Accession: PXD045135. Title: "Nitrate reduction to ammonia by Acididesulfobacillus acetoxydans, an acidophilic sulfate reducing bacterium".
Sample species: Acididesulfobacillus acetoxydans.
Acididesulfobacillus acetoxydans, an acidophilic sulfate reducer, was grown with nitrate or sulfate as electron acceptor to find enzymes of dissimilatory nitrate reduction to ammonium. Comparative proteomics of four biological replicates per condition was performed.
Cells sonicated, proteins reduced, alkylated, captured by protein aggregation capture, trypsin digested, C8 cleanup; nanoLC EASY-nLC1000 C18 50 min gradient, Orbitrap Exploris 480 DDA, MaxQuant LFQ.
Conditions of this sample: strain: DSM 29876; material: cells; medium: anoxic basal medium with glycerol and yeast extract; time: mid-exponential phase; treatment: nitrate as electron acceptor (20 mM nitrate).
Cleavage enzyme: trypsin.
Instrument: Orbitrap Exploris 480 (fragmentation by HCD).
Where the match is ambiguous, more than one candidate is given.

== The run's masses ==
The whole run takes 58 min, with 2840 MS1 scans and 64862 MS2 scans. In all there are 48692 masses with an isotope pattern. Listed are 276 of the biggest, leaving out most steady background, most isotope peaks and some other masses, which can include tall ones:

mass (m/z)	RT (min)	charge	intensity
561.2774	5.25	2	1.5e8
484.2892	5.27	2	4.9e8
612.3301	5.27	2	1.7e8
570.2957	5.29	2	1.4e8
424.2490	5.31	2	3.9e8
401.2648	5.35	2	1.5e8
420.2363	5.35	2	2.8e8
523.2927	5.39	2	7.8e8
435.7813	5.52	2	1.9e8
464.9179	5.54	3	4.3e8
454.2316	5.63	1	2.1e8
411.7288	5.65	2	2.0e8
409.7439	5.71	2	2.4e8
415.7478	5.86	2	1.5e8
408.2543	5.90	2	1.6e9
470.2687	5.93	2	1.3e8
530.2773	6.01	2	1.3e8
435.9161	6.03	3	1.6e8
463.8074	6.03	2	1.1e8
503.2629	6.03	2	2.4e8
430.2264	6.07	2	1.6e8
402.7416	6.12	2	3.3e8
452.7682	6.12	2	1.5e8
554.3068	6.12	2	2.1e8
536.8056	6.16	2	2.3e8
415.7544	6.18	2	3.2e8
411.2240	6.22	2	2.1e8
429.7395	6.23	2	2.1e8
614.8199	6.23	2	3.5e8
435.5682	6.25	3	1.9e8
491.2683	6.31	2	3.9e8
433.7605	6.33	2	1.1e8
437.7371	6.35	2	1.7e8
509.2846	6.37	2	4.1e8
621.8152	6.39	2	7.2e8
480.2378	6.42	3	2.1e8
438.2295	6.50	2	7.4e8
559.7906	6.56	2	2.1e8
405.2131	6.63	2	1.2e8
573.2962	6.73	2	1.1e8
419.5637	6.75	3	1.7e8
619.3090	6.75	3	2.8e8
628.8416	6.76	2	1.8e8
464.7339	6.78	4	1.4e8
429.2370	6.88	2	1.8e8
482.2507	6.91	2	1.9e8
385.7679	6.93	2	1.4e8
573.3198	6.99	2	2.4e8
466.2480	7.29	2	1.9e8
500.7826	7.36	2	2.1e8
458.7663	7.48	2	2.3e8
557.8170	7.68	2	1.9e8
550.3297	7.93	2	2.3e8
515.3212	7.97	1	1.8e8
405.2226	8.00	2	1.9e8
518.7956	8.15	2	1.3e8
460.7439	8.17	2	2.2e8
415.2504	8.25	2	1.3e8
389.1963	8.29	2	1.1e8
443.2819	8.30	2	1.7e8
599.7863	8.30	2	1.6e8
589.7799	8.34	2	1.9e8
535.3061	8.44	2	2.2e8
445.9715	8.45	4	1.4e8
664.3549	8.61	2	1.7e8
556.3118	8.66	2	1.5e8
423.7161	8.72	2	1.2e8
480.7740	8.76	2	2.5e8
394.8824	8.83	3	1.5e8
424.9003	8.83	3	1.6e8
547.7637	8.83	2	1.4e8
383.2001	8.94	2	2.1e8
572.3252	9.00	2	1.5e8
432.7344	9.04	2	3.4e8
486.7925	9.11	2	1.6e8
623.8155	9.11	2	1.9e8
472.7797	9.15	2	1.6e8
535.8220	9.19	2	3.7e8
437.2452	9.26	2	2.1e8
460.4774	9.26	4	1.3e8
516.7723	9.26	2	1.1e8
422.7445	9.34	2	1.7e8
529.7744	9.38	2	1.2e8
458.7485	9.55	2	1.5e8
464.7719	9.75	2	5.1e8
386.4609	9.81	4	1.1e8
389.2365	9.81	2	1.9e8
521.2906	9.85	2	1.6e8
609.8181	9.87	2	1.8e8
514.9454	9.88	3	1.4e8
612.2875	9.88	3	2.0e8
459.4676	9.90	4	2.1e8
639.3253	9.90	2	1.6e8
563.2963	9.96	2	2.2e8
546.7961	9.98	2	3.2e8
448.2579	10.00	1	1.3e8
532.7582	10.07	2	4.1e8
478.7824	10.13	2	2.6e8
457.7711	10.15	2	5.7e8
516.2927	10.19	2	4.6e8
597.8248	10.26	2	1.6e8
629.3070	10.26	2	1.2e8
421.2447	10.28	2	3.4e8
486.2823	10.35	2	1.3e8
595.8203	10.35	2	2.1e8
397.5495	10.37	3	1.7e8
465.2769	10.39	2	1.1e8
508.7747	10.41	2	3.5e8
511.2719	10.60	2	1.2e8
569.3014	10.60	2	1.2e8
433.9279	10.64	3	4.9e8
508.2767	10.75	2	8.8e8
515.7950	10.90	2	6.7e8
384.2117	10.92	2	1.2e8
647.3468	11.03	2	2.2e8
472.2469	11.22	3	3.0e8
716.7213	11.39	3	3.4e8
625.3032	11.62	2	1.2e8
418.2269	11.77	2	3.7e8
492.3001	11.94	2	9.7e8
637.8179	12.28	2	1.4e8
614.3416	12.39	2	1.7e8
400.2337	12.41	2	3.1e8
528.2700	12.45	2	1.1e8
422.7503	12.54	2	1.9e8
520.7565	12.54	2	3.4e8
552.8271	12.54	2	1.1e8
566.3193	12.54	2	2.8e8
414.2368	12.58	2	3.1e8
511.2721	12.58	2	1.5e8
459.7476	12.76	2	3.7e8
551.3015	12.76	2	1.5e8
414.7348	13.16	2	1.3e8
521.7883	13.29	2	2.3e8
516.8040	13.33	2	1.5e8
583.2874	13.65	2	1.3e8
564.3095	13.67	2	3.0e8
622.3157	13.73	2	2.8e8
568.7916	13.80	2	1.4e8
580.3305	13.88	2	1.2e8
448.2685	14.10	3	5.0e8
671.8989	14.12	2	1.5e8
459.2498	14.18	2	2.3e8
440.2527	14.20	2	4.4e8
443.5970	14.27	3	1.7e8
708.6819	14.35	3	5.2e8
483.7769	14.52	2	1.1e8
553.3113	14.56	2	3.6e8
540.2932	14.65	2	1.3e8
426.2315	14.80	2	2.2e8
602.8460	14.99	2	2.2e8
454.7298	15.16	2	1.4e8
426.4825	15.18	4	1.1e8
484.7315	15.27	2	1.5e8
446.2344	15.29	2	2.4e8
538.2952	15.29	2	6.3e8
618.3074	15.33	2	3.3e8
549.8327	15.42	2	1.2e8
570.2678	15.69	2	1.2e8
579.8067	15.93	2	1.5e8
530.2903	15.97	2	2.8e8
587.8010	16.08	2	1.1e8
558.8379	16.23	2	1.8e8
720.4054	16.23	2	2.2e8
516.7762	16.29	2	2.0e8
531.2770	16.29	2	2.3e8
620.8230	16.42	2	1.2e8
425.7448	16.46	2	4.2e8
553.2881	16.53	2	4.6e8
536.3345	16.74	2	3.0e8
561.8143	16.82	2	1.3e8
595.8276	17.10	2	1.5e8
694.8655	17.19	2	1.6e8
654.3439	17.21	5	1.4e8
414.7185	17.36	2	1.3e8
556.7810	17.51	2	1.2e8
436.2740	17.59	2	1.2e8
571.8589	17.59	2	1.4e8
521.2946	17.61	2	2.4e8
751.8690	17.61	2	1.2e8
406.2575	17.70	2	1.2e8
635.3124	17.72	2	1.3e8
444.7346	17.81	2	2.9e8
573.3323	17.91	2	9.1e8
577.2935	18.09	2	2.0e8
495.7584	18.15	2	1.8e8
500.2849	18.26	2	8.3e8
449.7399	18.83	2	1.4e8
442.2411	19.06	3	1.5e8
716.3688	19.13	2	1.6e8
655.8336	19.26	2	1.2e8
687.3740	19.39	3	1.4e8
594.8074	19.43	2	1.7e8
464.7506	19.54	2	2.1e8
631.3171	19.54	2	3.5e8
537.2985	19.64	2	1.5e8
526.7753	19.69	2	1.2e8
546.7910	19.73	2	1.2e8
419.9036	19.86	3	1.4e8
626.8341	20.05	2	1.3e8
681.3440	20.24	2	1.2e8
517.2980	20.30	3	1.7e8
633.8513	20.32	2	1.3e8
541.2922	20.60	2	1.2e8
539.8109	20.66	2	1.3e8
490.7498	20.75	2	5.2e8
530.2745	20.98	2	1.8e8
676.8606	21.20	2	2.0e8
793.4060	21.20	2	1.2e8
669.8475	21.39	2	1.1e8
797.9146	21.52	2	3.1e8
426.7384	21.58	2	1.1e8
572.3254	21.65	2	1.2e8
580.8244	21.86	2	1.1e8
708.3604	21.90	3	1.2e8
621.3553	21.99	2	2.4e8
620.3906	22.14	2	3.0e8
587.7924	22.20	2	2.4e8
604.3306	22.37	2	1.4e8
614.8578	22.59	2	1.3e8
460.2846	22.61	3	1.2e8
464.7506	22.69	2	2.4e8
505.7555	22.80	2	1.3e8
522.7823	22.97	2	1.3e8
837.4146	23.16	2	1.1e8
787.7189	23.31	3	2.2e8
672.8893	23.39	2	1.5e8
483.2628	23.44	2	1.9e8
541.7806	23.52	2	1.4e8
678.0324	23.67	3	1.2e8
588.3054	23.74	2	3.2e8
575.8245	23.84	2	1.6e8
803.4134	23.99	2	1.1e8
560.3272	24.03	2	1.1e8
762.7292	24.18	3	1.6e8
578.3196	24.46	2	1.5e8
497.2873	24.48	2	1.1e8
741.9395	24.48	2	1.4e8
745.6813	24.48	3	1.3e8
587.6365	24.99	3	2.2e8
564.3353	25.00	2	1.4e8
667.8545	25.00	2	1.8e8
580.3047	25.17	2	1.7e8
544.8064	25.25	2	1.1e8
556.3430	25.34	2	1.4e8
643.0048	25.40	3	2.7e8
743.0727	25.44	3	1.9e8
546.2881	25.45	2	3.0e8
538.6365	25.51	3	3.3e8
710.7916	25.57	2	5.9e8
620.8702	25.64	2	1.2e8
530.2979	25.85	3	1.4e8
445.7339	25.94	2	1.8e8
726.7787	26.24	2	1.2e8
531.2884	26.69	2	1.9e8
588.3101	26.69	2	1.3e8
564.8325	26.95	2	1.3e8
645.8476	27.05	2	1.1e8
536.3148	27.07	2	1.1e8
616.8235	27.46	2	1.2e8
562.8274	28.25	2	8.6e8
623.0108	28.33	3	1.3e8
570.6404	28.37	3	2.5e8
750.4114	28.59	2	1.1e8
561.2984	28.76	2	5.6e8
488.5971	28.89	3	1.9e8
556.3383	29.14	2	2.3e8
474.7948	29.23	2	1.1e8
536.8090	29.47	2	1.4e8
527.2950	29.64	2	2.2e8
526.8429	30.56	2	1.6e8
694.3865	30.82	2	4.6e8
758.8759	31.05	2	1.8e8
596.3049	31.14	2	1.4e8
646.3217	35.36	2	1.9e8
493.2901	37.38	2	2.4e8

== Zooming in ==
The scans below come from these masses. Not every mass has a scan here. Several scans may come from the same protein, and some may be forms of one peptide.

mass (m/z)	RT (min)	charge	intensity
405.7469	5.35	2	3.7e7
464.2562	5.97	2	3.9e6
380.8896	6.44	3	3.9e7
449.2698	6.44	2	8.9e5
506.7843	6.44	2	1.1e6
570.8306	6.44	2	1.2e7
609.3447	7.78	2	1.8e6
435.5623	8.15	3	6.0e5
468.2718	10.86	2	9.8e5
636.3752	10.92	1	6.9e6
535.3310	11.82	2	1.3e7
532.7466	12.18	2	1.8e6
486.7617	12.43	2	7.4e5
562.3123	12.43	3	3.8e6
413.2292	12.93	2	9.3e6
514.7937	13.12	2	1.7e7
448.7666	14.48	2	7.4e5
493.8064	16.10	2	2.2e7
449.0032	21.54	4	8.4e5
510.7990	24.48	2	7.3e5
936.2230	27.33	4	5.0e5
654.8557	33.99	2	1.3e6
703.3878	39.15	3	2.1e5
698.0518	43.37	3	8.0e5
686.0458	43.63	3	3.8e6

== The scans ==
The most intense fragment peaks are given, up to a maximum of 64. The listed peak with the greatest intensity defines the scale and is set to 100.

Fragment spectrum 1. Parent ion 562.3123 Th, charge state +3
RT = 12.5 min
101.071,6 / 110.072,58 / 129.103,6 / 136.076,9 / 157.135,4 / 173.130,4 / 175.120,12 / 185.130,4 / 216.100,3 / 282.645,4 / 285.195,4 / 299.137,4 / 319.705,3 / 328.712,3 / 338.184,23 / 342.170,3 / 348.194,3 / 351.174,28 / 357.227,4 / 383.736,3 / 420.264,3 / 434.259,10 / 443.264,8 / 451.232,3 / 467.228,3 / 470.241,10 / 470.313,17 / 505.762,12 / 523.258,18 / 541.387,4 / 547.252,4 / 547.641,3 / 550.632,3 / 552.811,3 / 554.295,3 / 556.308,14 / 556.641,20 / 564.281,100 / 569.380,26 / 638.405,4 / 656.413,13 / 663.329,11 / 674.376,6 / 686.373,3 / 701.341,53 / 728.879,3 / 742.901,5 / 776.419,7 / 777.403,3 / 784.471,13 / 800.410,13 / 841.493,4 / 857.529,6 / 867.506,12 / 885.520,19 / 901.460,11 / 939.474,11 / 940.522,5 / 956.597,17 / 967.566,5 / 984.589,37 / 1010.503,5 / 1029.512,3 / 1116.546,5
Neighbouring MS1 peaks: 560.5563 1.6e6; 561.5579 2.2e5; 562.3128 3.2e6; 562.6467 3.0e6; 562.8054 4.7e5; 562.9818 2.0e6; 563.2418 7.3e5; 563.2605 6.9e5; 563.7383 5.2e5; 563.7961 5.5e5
Assignments: 564.281 [y4], 110.072 [imm. H], 701.341 [y5], 984.589 [b9], 351.174 [y5++], 569.380 [b5], 338.184 [y2], 556.641 [p-NH3+++], 885.520 [b8], 956.597 [a9], 470.313 [b4], 556.308 [p-H2O+++], 784.471 [b7], 800.410 [y6], 656.413 [b6], 175.120 [y1], 867.506 [b8-H2O], 901.460 [y7], 434.259 [b8-H2O++], 136.076 [imm. Y], 443.264 [b8++], 101.071 [imm. Q], 674.376 [b12++], 857.529 [a8], 1116.546 [y9], 967.566 [b9-NH3], 357.227 [b3], 547.252 [y4-NH3], 638.405 [b6-H2O], 282.645 [y4++], 285.195 [b5++], 541.387 [a5], 216.100 [int SQ], 552.811 [b10-NH3++], 328.712 [b6++], 319.705 [b6-H2O++], 342.170 [y5-H2O++], 383.736 [b7-H2O++], 467.228 [y3], 1029.512 [y8], 451.232 [y7++]
Leading candidate: RTVLVSQTVHPEYR
Confidence: 0.99
From: Probable glycine dehydrogenase (decarboxylating) subunit 1 (gcvPA, A0A8S0WHQ8)

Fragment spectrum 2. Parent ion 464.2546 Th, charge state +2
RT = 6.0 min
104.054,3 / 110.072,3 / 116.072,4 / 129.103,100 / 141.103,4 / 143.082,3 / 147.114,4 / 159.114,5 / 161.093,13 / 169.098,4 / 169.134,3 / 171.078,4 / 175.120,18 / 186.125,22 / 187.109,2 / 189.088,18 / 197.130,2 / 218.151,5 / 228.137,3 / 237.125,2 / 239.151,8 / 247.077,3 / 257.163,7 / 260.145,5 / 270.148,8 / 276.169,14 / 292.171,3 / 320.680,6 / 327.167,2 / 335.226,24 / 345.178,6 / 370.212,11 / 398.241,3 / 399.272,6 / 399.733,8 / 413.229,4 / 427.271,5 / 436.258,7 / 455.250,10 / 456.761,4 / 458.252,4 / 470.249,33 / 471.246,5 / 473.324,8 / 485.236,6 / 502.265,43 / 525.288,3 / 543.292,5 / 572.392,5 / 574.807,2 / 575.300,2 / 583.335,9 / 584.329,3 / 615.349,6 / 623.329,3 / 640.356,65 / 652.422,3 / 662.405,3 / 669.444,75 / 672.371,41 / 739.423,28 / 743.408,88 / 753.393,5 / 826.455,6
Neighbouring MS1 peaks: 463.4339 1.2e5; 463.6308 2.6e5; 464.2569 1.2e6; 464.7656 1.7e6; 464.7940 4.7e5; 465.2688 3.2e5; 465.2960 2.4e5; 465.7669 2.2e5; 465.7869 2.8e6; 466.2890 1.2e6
Assignments: 640.356 [y6], 470.249 [y4], 739.423 [y7], 175.120 [y1], 189.088 [b2], 276.169 [y2], 161.093 [a2], 370.212 [y7++], 455.250 [p-H2O++], 583.335 [y5], 270.148 [b3-H2O], 320.680 [y6++], 345.178 [b4], 826.455 [y8], 753.393 [b8], 171.078 [b2-H2O], 413.229 [y3], 623.329 [y6-NH3], 110.072 [imm. H], 292.171 [y5++], 228.137 [int GIG], 327.167 [b4-H2O]
Leading candidate: TSVGIGHTR
Confidence: 0.99
From: Glutamine--fructose-6-phosphate aminotransferase [isomerizing] (glmS, A0A8S0VW29)

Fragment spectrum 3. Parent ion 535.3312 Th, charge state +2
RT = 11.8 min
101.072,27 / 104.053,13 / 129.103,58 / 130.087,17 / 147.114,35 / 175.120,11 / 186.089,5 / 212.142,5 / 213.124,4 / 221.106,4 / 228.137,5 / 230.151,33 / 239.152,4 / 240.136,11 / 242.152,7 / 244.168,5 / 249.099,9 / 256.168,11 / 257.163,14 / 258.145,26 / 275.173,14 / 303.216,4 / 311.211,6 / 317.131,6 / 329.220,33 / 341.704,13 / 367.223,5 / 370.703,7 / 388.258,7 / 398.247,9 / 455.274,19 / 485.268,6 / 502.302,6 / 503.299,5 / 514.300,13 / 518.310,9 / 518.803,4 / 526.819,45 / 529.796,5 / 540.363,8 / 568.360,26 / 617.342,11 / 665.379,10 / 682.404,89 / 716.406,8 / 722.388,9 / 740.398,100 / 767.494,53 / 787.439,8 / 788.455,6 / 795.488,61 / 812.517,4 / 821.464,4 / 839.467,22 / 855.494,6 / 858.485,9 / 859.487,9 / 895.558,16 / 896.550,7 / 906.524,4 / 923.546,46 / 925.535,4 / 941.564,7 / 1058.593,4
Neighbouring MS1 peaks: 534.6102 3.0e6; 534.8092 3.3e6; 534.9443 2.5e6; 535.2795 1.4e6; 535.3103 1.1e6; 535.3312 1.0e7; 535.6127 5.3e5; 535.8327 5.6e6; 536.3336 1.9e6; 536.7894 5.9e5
Assignments: 682.404 [b6], 795.488 [b7], 129.103 [y1-H2O], 767.494 [a7], 923.546 [b8], 526.819 [p-NH3++], 147.114 [y1], 101.072 [imm. Q], 568.360 [b5], 258.145 [y2-NH3], 455.274 [b4], 130.087 [y1-NH3], 895.558 [a8], 257.163 [y2-H2O], 275.173 [y2], 341.704 [b6++], 665.379 [b6-NH3], 398.247 [b7++], 540.363 [a5], 388.258 [y3], 242.152 [int LQ], 502.302 [y4], 186.089 [int AN], 228.137 [int NL], 906.524 [b8-NH3]
Leading candidate: RLANLNLQK
Confidence: 0.99
From: Probable glycine dehydrogenase (decarboxylating) subunit 1 (gcvPA, A0A8S0WHQ8)
Likely interfering peptide: MGQVEAQAAVNAEKR, charge 3, m/z 534.61; its peaks: 175.120 [y1], 303.216 [y2], 317.131 [b3], 503.299 [y4], 617.342 [y5], 716.406 [y6], 858.485 [y8]

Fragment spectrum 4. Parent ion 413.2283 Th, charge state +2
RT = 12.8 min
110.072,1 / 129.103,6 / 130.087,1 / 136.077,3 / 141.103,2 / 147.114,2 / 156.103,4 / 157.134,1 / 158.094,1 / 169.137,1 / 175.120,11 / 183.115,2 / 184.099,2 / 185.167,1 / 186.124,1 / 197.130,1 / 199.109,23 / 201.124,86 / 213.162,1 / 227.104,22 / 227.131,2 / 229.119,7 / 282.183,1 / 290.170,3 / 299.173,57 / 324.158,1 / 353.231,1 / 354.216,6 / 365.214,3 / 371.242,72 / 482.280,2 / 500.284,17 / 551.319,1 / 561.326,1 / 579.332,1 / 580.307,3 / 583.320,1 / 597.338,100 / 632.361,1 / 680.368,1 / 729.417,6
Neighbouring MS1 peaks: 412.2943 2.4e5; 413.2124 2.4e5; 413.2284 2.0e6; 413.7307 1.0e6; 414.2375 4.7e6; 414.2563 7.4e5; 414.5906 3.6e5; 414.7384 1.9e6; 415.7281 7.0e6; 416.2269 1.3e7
Assignments: 597.338 [y5], 201.124 [a2], 371.242 [y3], 299.173 [y5++], 199.109 [int PE-CO], 227.104 [int PE], 500.284 [y4], 175.120 [y1], 229.119 [b2], 354.216 [y3-NH3], 580.307 [y5-NH3], 290.170 [y5-H2O++], 353.231 [y3-H2O], 158.094 [y1-NH3], 197.130 [int PV], 579.332 [y5-H2O], 324.158 [int PEP]
Leading candidate: DIPEPVR
Confidence: 0.99
From: Probable glycine dehydrogenase (decarboxylating) subunit 1 (gcvPA, A0A8S0WHQ8)

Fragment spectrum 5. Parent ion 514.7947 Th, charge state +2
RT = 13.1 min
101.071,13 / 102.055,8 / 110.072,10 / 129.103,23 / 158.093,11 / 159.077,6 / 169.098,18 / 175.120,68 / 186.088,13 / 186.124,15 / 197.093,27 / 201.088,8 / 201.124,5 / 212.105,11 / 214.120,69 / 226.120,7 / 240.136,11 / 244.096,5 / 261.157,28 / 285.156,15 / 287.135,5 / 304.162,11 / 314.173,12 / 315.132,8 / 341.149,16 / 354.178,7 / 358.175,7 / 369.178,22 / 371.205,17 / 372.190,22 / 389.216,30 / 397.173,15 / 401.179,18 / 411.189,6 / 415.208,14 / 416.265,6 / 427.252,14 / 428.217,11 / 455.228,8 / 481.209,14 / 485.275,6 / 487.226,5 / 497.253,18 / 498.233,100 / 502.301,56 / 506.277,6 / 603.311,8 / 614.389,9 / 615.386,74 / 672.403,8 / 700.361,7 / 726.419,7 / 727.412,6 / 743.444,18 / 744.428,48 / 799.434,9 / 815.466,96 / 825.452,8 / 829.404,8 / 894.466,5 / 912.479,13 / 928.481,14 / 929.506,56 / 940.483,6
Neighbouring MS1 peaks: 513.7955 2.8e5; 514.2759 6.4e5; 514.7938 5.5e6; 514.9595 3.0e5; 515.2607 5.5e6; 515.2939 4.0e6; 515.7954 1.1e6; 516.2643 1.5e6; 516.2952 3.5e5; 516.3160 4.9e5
Assignments: 815.466 [y7], 615.386 [y5], 214.120 [b2], 929.506 [y8], 502.301 [y4], 744.428 [y6], 389.216 [y3], 261.157 [y2], 197.093 [b2-NH3], 129.103 [y1-H2O], 372.190 [y3-NH3], 371.205 [y3-H2O], 186.124 [a2], 285.156 [b3], 397.173 [b4-NH3], 912.479 [y8-NH3], 186.088 [int NA], 101.071 [imm. Q], 314.173 [int AEL], 158.093 [int NA-CO], 428.217 [int NAEL], 201.088 [int AE], 102.055 [imm. E], 315.132 [int NAE], 726.419 [y6-H2O], 485.275 [y4-NH3], 506.277 [p-NH3++]
Leading candidate: VNAELLQNK
Confidence: 0.99
From: Probable glycine dehydrogenase (decarboxylating) subunit 1 (gcvPA, A0A8S0WHQ8)
Likely interfering peptide: GTQAAVLVDR, charge 2, m/z 515.29; its peaks: 159.077 [b2], 175.120 [y1], 287.135 [b3], 358.175 [b4], 672.403 [y6], 743.444 [y7]

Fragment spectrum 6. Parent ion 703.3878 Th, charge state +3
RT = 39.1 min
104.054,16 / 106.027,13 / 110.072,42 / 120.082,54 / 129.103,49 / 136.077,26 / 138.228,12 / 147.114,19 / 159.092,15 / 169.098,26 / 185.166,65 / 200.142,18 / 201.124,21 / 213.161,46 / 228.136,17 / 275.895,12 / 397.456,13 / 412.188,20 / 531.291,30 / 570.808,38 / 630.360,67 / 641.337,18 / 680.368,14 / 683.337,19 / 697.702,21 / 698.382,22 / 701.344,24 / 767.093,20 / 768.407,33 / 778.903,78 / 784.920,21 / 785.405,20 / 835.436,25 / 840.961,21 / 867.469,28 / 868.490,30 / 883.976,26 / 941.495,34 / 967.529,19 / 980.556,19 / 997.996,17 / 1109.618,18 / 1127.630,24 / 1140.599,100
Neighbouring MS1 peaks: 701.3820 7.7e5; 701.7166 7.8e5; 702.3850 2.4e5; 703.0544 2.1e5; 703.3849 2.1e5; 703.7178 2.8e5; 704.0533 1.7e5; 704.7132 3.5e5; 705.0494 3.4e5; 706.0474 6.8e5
Assignments: 778.903 [y14++], 185.166 [a2], 120.082 [imm. F], 129.103 [y1-H2O], 213.161 [b2], 110.072 [imm. H], 768.407 [y7], 867.469 [y8], 883.976 [y16++], 835.436 [y15++], 1127.630 [y10], 697.702 [p-NH3+++], 147.114 [y1], 980.556 [y9], 1109.618 [y10-H2O], 104.054 [imm. M]
Leading candidate: VLEPLPNAM[Oxidation]FLVELANGHK
Confidence: 0.90
From: Translation initiation factor IF-1 (infA, A0A8S0WLS3)

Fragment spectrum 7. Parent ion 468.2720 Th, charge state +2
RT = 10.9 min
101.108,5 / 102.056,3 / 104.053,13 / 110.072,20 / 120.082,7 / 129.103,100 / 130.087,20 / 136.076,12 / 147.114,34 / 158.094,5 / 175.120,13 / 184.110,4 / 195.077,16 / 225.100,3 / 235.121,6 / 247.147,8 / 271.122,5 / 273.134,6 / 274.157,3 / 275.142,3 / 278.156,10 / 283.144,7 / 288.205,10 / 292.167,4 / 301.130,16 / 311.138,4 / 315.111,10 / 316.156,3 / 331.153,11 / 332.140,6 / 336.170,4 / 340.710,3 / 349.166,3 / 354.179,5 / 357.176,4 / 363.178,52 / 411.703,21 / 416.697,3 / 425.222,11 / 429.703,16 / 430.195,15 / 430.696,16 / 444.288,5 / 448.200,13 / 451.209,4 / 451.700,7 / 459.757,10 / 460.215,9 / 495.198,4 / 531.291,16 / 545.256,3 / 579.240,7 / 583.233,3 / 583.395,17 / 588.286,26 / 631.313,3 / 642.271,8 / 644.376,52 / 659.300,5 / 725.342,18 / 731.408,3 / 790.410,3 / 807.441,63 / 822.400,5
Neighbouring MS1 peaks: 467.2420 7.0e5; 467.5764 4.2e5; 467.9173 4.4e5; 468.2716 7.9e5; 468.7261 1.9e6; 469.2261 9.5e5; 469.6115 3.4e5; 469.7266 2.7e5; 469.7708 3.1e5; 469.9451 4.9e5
Assignments: 807.441 [y6], 644.376 [y5], 531.291 [y4], 175.120 [y1], 136.076 [imm. Y], 459.757 [p-NH3++], 288.205 [y2], 101.108 [a1], 158.094 [y1-NH3], 292.167 [b2], 357.176 [int LNE], 790.410 [y6-NH3], 631.313 [b5-NH3], 316.156 [b5-NH3++], 274.157 [b2-H2O], 102.056 [imm. E], 275.142 [b2-NH3]
Leading candidate: KYLNELR
Confidence: 0.99
From: Transcriptional regulator, AbrB (DEACI_2905, A0A8S0XCE1)
Likely interfering peptide: NPHYFMK, charge 2, m/z 468.73; its peaks: 147.114 [y1], 278.156 [y2], 349.166 [b3], 425.222 [y3], 588.286 [y4], 659.300 [b5], 822.400 [y6]

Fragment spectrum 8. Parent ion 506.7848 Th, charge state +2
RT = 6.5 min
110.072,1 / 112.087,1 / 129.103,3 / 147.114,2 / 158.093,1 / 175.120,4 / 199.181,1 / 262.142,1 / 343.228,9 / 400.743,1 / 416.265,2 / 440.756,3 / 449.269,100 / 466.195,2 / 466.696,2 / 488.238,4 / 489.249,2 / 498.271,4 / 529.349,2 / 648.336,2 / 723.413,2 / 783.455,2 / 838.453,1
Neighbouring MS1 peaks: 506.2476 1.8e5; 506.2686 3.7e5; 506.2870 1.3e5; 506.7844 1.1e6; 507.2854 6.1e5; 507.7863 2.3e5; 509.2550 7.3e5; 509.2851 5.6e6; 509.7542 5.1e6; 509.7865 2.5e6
Assignments: 449.269 [y8++], 343.228 [y6++], 175.120 [y1], 498.271 [p-NH3++], 440.756 [y8-NH3++], 529.349 [y5], 783.455 [y7-NH3], 416.265 [y4], 838.453 [b8], 400.743 [y7++], 112.087 [imm. R-NH3], 158.093 [y1-NH3]
Leading candidate: DPDRLVAAR
Confidence: 0.99
From: Glutamine--fructose-6-phosphate aminotransferase [isomerizing] (glmS, A0A8S0VW29)

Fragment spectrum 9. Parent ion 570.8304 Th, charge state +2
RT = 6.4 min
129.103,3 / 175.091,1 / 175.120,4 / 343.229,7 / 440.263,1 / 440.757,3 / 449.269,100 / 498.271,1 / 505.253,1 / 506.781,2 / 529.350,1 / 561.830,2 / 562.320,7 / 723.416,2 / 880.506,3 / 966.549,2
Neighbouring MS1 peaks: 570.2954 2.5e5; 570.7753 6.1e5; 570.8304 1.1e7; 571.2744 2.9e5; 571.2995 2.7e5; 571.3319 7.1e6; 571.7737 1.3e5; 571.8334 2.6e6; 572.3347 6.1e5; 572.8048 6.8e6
Against scan 8, this peptide measures about 128.09 Da heavier. Shared peaks include scan 8's y1, y5, y6++ and y8++. Shifted by that mass: scan 8's b8 to 966.549 (b9 here).
Assignments: 449.269 [y8++], 343.229 [y6++], 562.320 [p-NH3++], 175.120 [y1], 440.757 [y8-NH3++], 880.506 [y8-NH3], 506.781 [y9++], 966.549 [b9], 561.830 [p-H2O++], 440.263 [y8-H2O++], 529.350 [y5], 498.271 [y9-NH3++]
Leading candidate: KDPDRLVAAR
Confidence: 0.99
From: Glutamine--fructose-6-phosphate aminotransferase [isomerizing] (glmS, A0A8S0VW29)

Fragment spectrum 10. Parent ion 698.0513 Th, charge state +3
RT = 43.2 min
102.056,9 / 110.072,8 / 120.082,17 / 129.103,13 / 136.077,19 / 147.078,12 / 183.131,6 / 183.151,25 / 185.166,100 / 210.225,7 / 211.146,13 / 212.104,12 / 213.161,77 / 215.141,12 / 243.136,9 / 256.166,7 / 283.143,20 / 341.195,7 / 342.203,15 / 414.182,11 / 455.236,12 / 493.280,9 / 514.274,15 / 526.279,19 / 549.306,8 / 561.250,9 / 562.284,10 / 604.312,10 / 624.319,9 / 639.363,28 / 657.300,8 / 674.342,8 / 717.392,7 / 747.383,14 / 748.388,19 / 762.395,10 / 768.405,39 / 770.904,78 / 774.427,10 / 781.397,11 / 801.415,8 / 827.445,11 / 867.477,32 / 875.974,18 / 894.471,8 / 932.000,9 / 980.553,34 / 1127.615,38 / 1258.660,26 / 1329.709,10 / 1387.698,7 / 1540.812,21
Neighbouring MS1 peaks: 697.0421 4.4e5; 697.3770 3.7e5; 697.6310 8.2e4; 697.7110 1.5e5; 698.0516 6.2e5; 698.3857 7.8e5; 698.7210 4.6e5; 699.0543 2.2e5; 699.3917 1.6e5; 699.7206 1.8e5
Compared with scan 6, the neutral mass is about 16.01 Da lighter. The peaks in common include scan 6's b2, y7, y8, y9 and y10. Moved by the same mass, divided by the ion's charge: that scan's y14++ to 770.904, y15++ to 827.445, y16++ to 875.974.
Assignments: 185.166 [a2], 770.904 [y14++], 213.161 [b2], 768.405 [y7], 1127.615 [y10], 980.553 [y9], 867.477 [y8], 639.363 [y6], 1258.660 [y11], 183.151 [int PL-CO], 1540.812 [y14], 283.143 [int PNA], 526.279 [y5], 875.974 [y16++], 120.082 [imm. F], 342.203 [b3], 129.103 [y1-H2O], 211.146 [int PL], 455.236 [y4], 212.104 [int PN], 215.141 [int LE-CO], 827.445 [y15++], 414.182 [int PNAM], 762.395 [y14-NH3++], 1329.709 [y12], 102.056 [imm. E], 493.280 [int PLPNA], 932.000 [y17-NH3++], 561.250 [int PNAMF], 243.136 [int LE], 624.319 [int PLPNAM], 110.072 [imm. H], 341.195 [y3]
Leading candidate: VLEPLPNAMFLVELANGHK
Confidence: 0.99
From: Translation initiation factor IF-1 (infA, A0A8S0WLS3)

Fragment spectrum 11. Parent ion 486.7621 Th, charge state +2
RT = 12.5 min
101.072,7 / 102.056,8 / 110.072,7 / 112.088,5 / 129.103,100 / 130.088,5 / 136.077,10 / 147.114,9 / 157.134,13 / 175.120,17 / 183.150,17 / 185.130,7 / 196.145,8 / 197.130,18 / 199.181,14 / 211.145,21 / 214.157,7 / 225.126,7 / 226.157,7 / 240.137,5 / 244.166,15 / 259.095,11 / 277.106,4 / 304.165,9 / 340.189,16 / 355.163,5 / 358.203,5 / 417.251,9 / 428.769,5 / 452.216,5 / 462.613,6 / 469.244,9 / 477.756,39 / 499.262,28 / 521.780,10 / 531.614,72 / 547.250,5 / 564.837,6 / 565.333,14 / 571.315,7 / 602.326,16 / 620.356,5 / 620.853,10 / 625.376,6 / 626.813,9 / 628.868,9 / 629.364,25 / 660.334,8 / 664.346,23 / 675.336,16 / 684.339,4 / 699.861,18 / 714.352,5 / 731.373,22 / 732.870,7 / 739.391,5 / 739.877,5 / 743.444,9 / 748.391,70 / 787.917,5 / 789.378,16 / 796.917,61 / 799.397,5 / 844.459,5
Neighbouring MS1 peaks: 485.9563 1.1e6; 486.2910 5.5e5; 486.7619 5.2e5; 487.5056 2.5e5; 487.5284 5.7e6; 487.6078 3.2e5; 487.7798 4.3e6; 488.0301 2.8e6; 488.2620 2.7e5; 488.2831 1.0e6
Assignments: 477.756 [p-H2O++], 731.373 [y6], 175.120 [y1], 602.326 [y5], 417.251 [y3], 304.165 [y2], 102.056 [imm. E], 101.072 [a1], 214.157 [a2], 225.126 [b2-NH3], 714.352 [y6-NH3], 844.459 [y7], 112.088 [imm. R-NH3]
Leading candidate: QLENALER
Confidence: 0.99
From: HTH-type transcriptional regulatory protein TyrR (DEACI_2476, A0A8S0Y3K2)

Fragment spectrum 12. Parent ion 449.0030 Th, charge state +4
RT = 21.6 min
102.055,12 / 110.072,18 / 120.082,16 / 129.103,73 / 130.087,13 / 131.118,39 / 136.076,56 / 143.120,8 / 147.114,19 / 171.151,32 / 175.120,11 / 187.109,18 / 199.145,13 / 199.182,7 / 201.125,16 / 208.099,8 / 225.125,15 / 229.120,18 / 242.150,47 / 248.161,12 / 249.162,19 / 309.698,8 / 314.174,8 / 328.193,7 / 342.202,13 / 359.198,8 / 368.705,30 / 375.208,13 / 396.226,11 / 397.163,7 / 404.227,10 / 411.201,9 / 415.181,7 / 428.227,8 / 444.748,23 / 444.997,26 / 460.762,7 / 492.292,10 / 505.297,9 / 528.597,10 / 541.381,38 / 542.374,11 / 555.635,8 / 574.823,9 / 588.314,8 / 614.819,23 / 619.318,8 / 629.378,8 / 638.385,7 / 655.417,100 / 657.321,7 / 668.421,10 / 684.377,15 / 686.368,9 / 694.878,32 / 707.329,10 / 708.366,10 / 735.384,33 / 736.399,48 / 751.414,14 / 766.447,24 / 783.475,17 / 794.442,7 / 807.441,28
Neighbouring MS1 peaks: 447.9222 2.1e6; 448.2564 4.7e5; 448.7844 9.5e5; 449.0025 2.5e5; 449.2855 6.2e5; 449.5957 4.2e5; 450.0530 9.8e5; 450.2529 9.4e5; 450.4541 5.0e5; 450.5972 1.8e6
Assignments: 129.103 [y1-H2O], 136.076 [imm. Y], 694.878 [y11++], 444.997 [p-NH3++++ 13C], 444.748 [p-NH3++++], 147.114 [y1], 751.414 [y12++], 130.087 [y1-NH3], 248.161 [y2], 102.055 [imm. E], 505.297 [y4], 686.368 [y11-NH3++], 588.314 [b9++], 555.635 [y13+++], 309.698 [y5++], 359.198 [y3-H2O]
Leading candidate: KYLNELREEIKETK
Confidence: 0.99
From: Transcriptional regulator, AbrB (DEACI_2905, A0A8S0XCE1)

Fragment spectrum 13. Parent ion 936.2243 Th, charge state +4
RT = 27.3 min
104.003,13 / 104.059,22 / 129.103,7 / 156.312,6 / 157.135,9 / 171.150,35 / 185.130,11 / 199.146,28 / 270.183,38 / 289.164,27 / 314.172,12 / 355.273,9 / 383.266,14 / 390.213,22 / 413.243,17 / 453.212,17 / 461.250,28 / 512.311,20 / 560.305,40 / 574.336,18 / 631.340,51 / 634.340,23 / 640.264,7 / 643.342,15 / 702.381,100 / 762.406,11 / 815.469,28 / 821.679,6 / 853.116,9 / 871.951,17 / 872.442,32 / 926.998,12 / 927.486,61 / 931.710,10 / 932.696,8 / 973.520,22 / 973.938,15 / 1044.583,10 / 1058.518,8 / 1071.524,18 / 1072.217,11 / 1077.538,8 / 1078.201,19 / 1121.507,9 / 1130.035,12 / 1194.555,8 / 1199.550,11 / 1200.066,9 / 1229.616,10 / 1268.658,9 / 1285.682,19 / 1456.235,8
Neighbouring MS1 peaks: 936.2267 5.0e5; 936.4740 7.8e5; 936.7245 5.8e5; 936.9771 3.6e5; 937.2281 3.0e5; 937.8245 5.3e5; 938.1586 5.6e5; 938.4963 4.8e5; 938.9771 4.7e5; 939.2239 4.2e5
Assignments: none
Leading candidate: none found

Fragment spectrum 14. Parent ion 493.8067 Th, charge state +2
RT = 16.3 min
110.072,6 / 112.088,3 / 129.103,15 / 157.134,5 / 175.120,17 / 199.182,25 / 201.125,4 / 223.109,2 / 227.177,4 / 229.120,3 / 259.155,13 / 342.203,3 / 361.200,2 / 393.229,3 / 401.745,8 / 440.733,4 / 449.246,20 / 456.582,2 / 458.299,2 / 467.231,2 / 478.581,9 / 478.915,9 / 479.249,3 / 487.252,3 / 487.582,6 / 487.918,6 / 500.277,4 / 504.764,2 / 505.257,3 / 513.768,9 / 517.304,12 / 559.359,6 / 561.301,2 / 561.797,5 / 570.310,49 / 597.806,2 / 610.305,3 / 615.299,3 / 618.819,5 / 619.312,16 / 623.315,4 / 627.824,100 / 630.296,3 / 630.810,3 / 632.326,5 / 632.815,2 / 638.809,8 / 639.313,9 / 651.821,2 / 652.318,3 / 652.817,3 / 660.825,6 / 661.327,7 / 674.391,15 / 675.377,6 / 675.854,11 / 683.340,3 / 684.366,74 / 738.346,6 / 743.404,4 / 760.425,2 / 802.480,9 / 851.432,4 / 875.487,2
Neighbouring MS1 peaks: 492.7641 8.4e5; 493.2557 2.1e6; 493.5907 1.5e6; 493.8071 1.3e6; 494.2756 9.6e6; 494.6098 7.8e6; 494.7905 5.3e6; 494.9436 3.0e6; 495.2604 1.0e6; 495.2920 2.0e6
Assignments: 175.120 [y1], 674.391 [y6], 802.480 [y7], 401.745 [y7++], 559.359 [y5], 157.134 [a2], 112.088 [imm. R-NH3], 393.229 [y7-NH3++]
Leading candidate: ALKDTLLGR
Confidence: 0.90
From: Glutamine--fructose-6-phosphate aminotransferase [isomerizing] (glmS, A0A8S0VW29)
Likely interfering peptide: ILDLEHKDWRR, charge 3, m/z 494.28; its peaks: 227.177 [b2], 342.203 [b3], 517.304 [y3], 632.326 [y4], 760.425 [y5]

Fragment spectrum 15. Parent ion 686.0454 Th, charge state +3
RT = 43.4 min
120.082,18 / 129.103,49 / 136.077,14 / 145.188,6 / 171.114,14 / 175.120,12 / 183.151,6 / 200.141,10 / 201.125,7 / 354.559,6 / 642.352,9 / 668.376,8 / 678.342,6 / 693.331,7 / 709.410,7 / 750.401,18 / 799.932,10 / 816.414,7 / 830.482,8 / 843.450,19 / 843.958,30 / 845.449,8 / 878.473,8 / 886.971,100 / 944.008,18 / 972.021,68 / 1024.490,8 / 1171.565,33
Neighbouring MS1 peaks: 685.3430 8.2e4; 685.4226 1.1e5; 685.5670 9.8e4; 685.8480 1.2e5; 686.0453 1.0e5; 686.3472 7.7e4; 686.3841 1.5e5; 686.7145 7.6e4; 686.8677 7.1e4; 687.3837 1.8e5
Assignments: 886.971 [y15++], 972.021 [y17++], 843.958 [b15++ 13C], 843.450 [b15++], 750.401 [y12++], 120.082 [imm. F], 171.114 [b2], 175.120 [y1], 799.932 [y13++], 668.376 [b7-H2O], 201.125 [int IS]
Leading candidate: IGISSVEELFRDIPEPVR
Confidence: 0.90
From: Probable glycine dehydrogenase (decarboxylating) subunit 1 (gcvPA, A0A8S0WHQ8)

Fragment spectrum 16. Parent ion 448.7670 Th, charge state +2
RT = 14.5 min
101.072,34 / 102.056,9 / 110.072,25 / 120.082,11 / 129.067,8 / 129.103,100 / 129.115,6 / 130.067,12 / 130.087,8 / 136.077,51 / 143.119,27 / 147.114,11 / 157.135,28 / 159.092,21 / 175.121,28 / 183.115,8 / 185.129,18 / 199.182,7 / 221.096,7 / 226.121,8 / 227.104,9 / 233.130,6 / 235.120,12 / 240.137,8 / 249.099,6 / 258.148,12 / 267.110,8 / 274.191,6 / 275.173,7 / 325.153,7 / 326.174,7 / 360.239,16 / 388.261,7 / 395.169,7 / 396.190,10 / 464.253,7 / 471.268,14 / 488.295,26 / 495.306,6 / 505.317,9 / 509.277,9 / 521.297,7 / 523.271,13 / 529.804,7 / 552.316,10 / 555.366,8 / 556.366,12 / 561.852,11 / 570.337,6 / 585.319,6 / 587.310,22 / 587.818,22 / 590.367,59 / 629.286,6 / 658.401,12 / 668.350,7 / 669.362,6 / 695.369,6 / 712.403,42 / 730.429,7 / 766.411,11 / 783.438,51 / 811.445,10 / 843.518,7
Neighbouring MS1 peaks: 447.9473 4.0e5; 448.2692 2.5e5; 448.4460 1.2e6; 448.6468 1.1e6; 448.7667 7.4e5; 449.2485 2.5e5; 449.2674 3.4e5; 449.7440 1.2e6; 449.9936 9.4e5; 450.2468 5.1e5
Assignments: 129.103 [y1-H2O], 783.438 [y7], 712.403 [y6], 101.072 [imm. Q], 157.135 [a2], 185.129 [b2], 258.148 [y2-NH3], 147.114 [y1], 766.411 [y7-NH3], 396.190 [int ANLN[Ammonia-loss]], 509.277 [b5], 130.087 [y1-NH3], 325.153 [int NLN[Ammonia-loss]], 388.261 [y3], 275.173 [y2], 695.369 [y6-NH3]
Leading candidate: LANLN[Ammonia-loss]LQK
Confidence: 0.35
Not ruled out: LAN[Ammonia-loss]LNLQK (prob. 0.35)
The peaks do not settle the modification site.
From: Probable glycine dehydrogenase (decarboxylating) subunit 1 (gcvPA, A0A8S0WHQ8), if the peptide is right

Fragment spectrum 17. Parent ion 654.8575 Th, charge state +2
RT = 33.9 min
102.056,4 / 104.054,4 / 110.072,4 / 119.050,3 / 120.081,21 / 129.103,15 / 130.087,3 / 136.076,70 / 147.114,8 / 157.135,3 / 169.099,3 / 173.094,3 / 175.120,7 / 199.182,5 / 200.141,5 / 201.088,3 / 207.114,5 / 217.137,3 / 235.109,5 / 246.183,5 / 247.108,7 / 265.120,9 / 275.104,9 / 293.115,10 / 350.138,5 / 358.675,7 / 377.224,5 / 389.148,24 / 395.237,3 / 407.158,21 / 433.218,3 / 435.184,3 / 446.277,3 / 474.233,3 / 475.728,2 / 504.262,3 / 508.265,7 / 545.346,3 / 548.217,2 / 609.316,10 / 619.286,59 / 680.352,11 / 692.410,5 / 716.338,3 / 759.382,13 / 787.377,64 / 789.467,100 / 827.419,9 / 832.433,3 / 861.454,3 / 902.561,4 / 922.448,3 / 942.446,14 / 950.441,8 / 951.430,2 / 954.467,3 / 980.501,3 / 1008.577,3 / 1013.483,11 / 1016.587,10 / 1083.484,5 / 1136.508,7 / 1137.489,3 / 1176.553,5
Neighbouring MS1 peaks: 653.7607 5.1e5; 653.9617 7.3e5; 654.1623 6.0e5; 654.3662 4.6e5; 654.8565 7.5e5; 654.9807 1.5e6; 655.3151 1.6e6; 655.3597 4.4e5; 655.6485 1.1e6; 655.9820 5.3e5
Assignments: 789.467 [y7], 136.076 [imm. Y], 389.148 [b3-H2O], 120.081 [imm. F], 407.158 [b3], 1016.587 [y9], 293.115 [b2], 265.120 [a2], 275.104 [b2-H2O], 175.120 [y1], 692.410 [y6], 102.056 [a1], 902.561 [y8], 395.237 [y7++], 446.277 [y4], 545.346 [y5]
Leading candidate: EYNIPFVLTGR
Confidence: 0.99
From: HTH-type transcriptional repressor PurR (DEACI_1594, A0A8S0WXG1)
Likely interfering peptide: RFEADPAYADFATMMVK, charge 3, m/z 654.98; its peaks: 147.114 [y1], 246.183 [y2], 377.224 [y3], 504.262 [b4], 508.265 [y4], 609.316 [y5], 619.286 [b5], 680.352 [y6], 716.338 [b6], 787.377 [b7], 827.419 [y7], 942.446 [y8], 950.441 [b8], 1013.483 [y9], 1136.508 [b10], 1176.553 [y10]

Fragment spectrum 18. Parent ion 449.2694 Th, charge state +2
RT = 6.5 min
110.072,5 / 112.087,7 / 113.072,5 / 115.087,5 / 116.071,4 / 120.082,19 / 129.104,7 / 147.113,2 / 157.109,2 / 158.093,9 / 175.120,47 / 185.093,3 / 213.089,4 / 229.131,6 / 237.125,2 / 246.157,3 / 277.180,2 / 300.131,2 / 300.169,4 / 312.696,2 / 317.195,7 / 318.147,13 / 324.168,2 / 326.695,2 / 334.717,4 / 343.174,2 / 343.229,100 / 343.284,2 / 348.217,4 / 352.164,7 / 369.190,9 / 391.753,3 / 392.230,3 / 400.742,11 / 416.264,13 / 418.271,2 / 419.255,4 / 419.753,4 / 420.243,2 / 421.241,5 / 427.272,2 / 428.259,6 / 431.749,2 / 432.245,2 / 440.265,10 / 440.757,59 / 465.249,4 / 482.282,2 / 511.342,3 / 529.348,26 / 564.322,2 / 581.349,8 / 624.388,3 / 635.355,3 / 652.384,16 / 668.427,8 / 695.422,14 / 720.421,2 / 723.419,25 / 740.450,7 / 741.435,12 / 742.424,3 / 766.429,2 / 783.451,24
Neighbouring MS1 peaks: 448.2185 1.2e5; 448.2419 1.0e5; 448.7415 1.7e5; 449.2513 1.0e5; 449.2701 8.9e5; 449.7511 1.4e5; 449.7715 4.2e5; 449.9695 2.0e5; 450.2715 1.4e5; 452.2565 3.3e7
Relative to scan 8, this peptide measures about 115.03 Da lighter. The two peak together, so the shorter may have broken off the longer in the ion source. Shared peaks include scan 8's y1, y4, y5, y6++ and y7++. Shifted by that mass: scan 8's b8 to 723.419 (b7 here).
Assignments: 343.229 [y6++], 440.757 [p-NH3++], 175.120 [y1], 529.348 [y5], 723.419 [b7], 783.451 [y7-NH3], 652.384 [b6], 695.422 [a7], 416.264 [y4], 400.742 [y7++], 440.265 [p-H2O++], 158.093 [y1-NH3], 369.190 [b3], 668.427 [y6-NH3], 581.349 [b5], 352.164 [b3-NH3], 112.087 [imm. R-NH3], 317.195 [y3], 229.131 [y2-NH3], 334.717 [y6-NH3++], 213.089 [b2], 465.249 [b4-NH3], 300.169 [y3-NH3], 246.157 [y2], 624.388 [a6], 392.230 [y7-NH3++], 635.355 [b6-NH3], 185.093 [a2], 482.282 [b4], 157.109 [y1-H2O], 326.695 [b6++], 564.322 [b5-NH3]
Leading candidate: PDRLVAAR
Confidence: 0.99
From: Glutamine--fructose-6-phosphate aminotransferase [isomerizing] (glmS, A0A8S0VW29)

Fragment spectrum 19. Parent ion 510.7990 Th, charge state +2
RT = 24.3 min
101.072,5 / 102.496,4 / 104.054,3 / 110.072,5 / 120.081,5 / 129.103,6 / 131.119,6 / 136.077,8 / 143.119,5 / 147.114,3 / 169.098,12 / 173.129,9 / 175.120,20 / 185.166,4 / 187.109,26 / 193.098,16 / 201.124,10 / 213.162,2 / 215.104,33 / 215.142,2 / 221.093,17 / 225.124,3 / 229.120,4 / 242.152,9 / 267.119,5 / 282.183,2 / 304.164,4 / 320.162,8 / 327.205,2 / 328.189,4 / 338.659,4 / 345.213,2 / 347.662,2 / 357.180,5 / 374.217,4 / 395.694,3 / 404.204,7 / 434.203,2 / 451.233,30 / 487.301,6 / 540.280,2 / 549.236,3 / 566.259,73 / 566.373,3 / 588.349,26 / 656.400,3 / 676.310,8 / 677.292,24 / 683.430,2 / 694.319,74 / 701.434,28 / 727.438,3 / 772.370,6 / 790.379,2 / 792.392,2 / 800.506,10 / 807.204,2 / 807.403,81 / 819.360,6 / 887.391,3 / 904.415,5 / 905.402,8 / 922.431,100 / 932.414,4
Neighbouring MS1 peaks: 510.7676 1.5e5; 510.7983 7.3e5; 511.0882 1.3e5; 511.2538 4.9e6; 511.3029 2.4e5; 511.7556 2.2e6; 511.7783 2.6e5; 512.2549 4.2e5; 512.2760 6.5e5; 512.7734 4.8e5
Assignments: 701.434 [y6], 588.349 [y5], 175.120 [y1], 221.093 [b2], 193.098 [a2], 800.506 [y7], 320.162 [b3], 136.077 [imm. Y], 487.301 [y4], 101.072 [imm. Q], 374.217 [y3], 683.430 [y6-H2O]
Leading candidate: GYVLTLQAR
Confidence: 0.99
From: Probable glycine dehydrogenase (decarboxylating) subunit 1 (gcvPA, A0A8S0WHQ8)
Likely interfering peptide: VDLQDFER, charge 2, m/z 511.25; its peaks: 215.104 [b2], 304.164 [y2], 328.189 [b3], 451.233 [y3], 566.259 [y4], 694.319 [y5], 807.403 [y6], 922.431 [y7]

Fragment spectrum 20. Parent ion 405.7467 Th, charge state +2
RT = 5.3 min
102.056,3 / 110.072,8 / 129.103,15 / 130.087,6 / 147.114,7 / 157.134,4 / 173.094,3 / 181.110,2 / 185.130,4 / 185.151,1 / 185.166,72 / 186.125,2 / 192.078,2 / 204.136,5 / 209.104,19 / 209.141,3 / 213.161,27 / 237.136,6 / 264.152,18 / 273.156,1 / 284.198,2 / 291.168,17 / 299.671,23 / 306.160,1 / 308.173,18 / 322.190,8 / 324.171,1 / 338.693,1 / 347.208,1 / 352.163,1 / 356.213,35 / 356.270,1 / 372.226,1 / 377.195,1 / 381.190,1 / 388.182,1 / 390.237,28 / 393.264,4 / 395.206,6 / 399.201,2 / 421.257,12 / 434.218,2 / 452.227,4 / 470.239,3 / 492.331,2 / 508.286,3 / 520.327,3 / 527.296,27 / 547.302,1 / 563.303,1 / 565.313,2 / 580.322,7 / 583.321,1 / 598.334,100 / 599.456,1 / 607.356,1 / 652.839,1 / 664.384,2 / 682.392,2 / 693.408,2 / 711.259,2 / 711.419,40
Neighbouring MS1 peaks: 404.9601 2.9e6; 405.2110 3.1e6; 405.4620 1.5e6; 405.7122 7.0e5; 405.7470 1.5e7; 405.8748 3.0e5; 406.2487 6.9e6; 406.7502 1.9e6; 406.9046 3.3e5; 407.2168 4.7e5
Assignments: 598.334 [y6], 185.166 [a2], 711.419 [y7], 356.213 [y7++], 390.237 [y4], 527.296 [y5], 213.161 [b2], 299.671 [y6++], 209.104 [int AH], 264.152 [y5++], 308.173 [int AHV], 291.168 [y3], 129.103 [y1-H2O], 421.257 [b4], 322.190 [int LAH], 110.072 [imm. H], 147.114 [y1], 580.322 [y6-H2O], 237.136 [int HV], 130.087 [y1-NH3], 395.206 [int AHVS], 204.136 [y2], 393.264 [a4], 157.134 [int LA-CO], 185.130 [int LA], 209.141 [int HV-CO], 520.327 [b5], 693.408 [y7-H2O], 181.110 [int AH-CO], 186.125 [y2-H2O], 492.331 [a5], 664.384 [b7], 284.198 [b3], 372.226 [y4-H2O], 306.160 [int HVS-H2O], 273.156 [y3-H2O], 324.171 [int HVS], 381.190 [int HVSG], 347.208 [y7-H2O++], 607.356 [b6]
Leading candidate: VLAHVSGK
Confidence: 0.99
From: Translation initiation factor IF-1 (infA, A0A8S0WLS3)

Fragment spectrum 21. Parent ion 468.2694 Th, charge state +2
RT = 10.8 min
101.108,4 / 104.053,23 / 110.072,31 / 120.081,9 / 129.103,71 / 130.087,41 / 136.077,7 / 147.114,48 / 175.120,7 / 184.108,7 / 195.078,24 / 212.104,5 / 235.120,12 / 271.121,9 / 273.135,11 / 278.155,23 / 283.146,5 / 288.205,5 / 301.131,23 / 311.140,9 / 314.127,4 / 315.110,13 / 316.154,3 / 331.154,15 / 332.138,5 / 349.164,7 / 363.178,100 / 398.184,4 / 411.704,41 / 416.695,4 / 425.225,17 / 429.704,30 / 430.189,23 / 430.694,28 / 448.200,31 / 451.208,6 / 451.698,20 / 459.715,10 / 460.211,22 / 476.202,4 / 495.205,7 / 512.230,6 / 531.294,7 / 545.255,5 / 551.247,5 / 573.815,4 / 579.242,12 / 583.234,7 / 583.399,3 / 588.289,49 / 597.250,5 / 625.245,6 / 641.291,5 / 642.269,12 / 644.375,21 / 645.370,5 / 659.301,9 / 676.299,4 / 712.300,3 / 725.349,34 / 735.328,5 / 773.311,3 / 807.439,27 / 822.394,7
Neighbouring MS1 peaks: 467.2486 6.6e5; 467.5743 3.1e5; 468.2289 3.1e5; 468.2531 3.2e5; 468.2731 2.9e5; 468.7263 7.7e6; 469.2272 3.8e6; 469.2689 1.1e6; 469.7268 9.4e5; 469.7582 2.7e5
The same precursor as scan 7 and at about the same time. The peaks in common include scan 7's y1, y2, y4, y5 and y6.
Assignments: 807.439 [y6], 644.375 [y5], 175.120 [y1], 531.294 [y4], 136.077 [imm. Y], 288.205 [y2], 101.108 [a1], 316.154 [b5-NH3++]
Leading candidate: KYLNELR
Confidence: 0.90
From: Transcriptional regulator, AbrB (DEACI_2905, A0A8S0XCE1)
Likely interfering peptide: NPHYFMK, charge 2, m/z 468.73; its peaks: 147.114 [y1], 212.104 [b2], 278.155 [y2], 349.164 [b3], 425.225 [y3], 512.230 [b4], 588.289 [y4], 659.301 [b5], 725.349 [y5]

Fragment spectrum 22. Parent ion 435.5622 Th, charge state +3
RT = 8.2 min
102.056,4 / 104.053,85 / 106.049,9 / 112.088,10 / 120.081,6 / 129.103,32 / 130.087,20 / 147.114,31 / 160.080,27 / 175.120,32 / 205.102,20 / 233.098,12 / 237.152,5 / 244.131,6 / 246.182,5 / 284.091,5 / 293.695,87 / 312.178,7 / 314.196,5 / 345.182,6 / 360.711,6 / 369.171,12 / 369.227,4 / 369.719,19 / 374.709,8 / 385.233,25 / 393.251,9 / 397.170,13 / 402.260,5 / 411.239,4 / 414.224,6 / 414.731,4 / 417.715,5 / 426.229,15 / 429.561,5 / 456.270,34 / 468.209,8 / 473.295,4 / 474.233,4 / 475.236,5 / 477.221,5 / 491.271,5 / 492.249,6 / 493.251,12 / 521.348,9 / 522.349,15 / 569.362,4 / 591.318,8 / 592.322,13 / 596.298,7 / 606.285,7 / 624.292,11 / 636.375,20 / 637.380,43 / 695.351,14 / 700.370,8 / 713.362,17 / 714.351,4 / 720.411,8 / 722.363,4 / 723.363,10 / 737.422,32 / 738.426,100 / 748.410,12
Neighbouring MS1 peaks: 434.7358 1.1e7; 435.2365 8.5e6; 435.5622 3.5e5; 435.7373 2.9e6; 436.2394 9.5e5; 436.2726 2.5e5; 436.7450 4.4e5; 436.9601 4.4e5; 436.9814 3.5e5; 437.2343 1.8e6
Assignments: 129.103 [y1-H2O], 147.114 [y1], 130.087 [y1-NH3], 112.088 [imm. R-NH3], 700.370 [y6], 596.298 [y10++], 120.081 [imm. F], 429.561 [p-H2O+++], 102.056 [imm. E]
Leading candidate: ITDFQGNPREK
Confidence: 0.40
From: Glutamine--fructose-6-phosphate aminotransferase [isomerizing] (glmS, A0A8S0VW29), if the peptide is right
Likely interfering peptide: MTDKFVK, charge 2, m/z 434.74; its peaks: 233.098 [b2], 246.182 [y2], 393.251 [y3], 521.348 [y4], 636.375 [y5], 737.422 [y6]

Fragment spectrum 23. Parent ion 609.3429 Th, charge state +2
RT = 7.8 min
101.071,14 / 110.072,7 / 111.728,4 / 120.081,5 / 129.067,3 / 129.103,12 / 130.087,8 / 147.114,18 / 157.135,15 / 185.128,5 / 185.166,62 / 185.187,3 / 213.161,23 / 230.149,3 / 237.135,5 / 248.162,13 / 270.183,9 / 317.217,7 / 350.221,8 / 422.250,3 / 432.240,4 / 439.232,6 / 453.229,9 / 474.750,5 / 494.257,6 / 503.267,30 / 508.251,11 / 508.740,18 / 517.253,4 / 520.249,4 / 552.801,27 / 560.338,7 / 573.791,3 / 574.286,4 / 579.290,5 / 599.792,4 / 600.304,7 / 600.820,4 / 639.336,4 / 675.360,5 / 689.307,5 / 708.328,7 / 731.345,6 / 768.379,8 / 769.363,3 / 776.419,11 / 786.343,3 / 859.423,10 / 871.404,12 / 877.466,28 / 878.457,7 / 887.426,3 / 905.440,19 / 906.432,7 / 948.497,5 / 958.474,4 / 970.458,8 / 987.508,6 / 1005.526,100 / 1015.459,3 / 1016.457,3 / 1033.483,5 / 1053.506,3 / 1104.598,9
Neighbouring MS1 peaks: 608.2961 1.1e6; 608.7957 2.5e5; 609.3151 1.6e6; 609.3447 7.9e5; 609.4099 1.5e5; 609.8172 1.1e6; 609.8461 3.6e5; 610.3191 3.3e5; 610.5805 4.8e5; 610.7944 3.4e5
Assignments: 1005.526 [y10], 185.166 [a2], 503.267 [y10++], 877.466 [y8], 552.801 [y11++], 213.161 [b2], 147.114 [y1], 101.071 [int GA-CO], 129.103 [y1-H2O], 776.419 [y7], 1104.598 [y11], 270.183 [b3], 130.087 [y1-NH3], 560.338 [y5], 317.217 [y3], 494.257 [y10-H2O++], 439.232 [y8++], 987.508 [y10-H2O], 948.497 [y9], 675.360 [y6], 474.750 [y9++], 600.820 [p-NH3++], 958.474 [b10], 432.240 [y4], 129.067 [int GA]
Leading candidate: IVGATTDKN[Deamidated]GLK
Confidence: 0.99
From: Probable glycine dehydrogenase (decarboxylating) subunit 1 (gcvPA, A0A8S0WHQ8)

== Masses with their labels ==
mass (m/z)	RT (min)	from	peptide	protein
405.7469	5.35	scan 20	VLAHVSGK	infA
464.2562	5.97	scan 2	TSVGIGHTR	glmS
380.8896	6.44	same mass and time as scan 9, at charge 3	KDPDRLVAAR	glmS
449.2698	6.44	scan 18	PDRLVAAR	glmS
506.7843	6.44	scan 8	DPDRLVAAR	glmS
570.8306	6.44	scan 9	KDPDRLVAAR	glmS
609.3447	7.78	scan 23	IVGATTDKN[Deamidated]GLK	gcvPA
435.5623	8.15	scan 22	ITDFQGNPREK (only a guess)	glmS, if the peptide is right
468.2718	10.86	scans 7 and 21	KYLNELR	Transcriptional regulator, AbrB (A0A8S0XCE1)
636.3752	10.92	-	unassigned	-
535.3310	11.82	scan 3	RLANLNLQK	gcvPA
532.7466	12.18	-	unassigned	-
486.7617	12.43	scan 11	QLENALER	HTH-type transcriptional regulatory protein TyrR (A0A8S0Y3K2)
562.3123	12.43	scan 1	RTVLVSQTVHPEYR	gcvPA
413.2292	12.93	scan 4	DIPEPVR	gcvPA
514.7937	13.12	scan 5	VNAELLQNK	gcvPA
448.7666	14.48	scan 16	LANLN[Ammonia-loss]LQK (only a guess)	gcvPA, if the peptide is right
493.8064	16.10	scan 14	ALKDTLLGR	glmS
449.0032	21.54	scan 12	KYLNELREEIKETK	Transcriptional regulator, AbrB (A0A8S0XCE1)
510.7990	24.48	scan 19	GYVLTLQAR	gcvPA
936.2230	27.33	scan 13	unassigned	-
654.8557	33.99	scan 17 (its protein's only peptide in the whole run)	EYNIPFVLTGR	HTH-type transcriptional repressor PurR (A0A8S0WXG1) (rests on one peptide)
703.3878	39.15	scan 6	VLEPLPNAM[Oxidation]FLVELANGHK	infA
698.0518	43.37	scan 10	VLEPLPNAMFLVELANGHK	infA
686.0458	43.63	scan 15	IGISSVEELFRDIPEPVR	gcvPA

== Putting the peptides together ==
- Scans 1, 3, 4, 5, 15, 19 and 23: 7 peptides of Probable glycine dehydrogenase (decarboxylating) subunit 1 (gcvPA, A0A8S0WHQ8). These scans cover residues 15-32, 151-164, 290-310, 348-356 and 393-401 of its 443 residues. Scan 16 may belong here too.
- Scans 2, 8, 9, 14 and 18: 5 peptides of Glutamine--fructose-6-phosphate aminotransferase [isomerizing] (glmS, A0A8S0VW29). These scans cover residues 66-74, 165-174 and 263-271 of its 608 residues. Scan 22 may belong here too.
- Scans 6, 10 and 20: 2 peptides of Translation initiation factor IF-1 (infA, A0A8S0WLS3). These scans cover residues 13-39 of its 72 residues.
- Scans 7, 12 and 21: 2 peptides of Transcriptional regulator, AbrB (DEACI_2905, A0A8S0XCE1). These scans cover residues 49-62 of its 86 residues.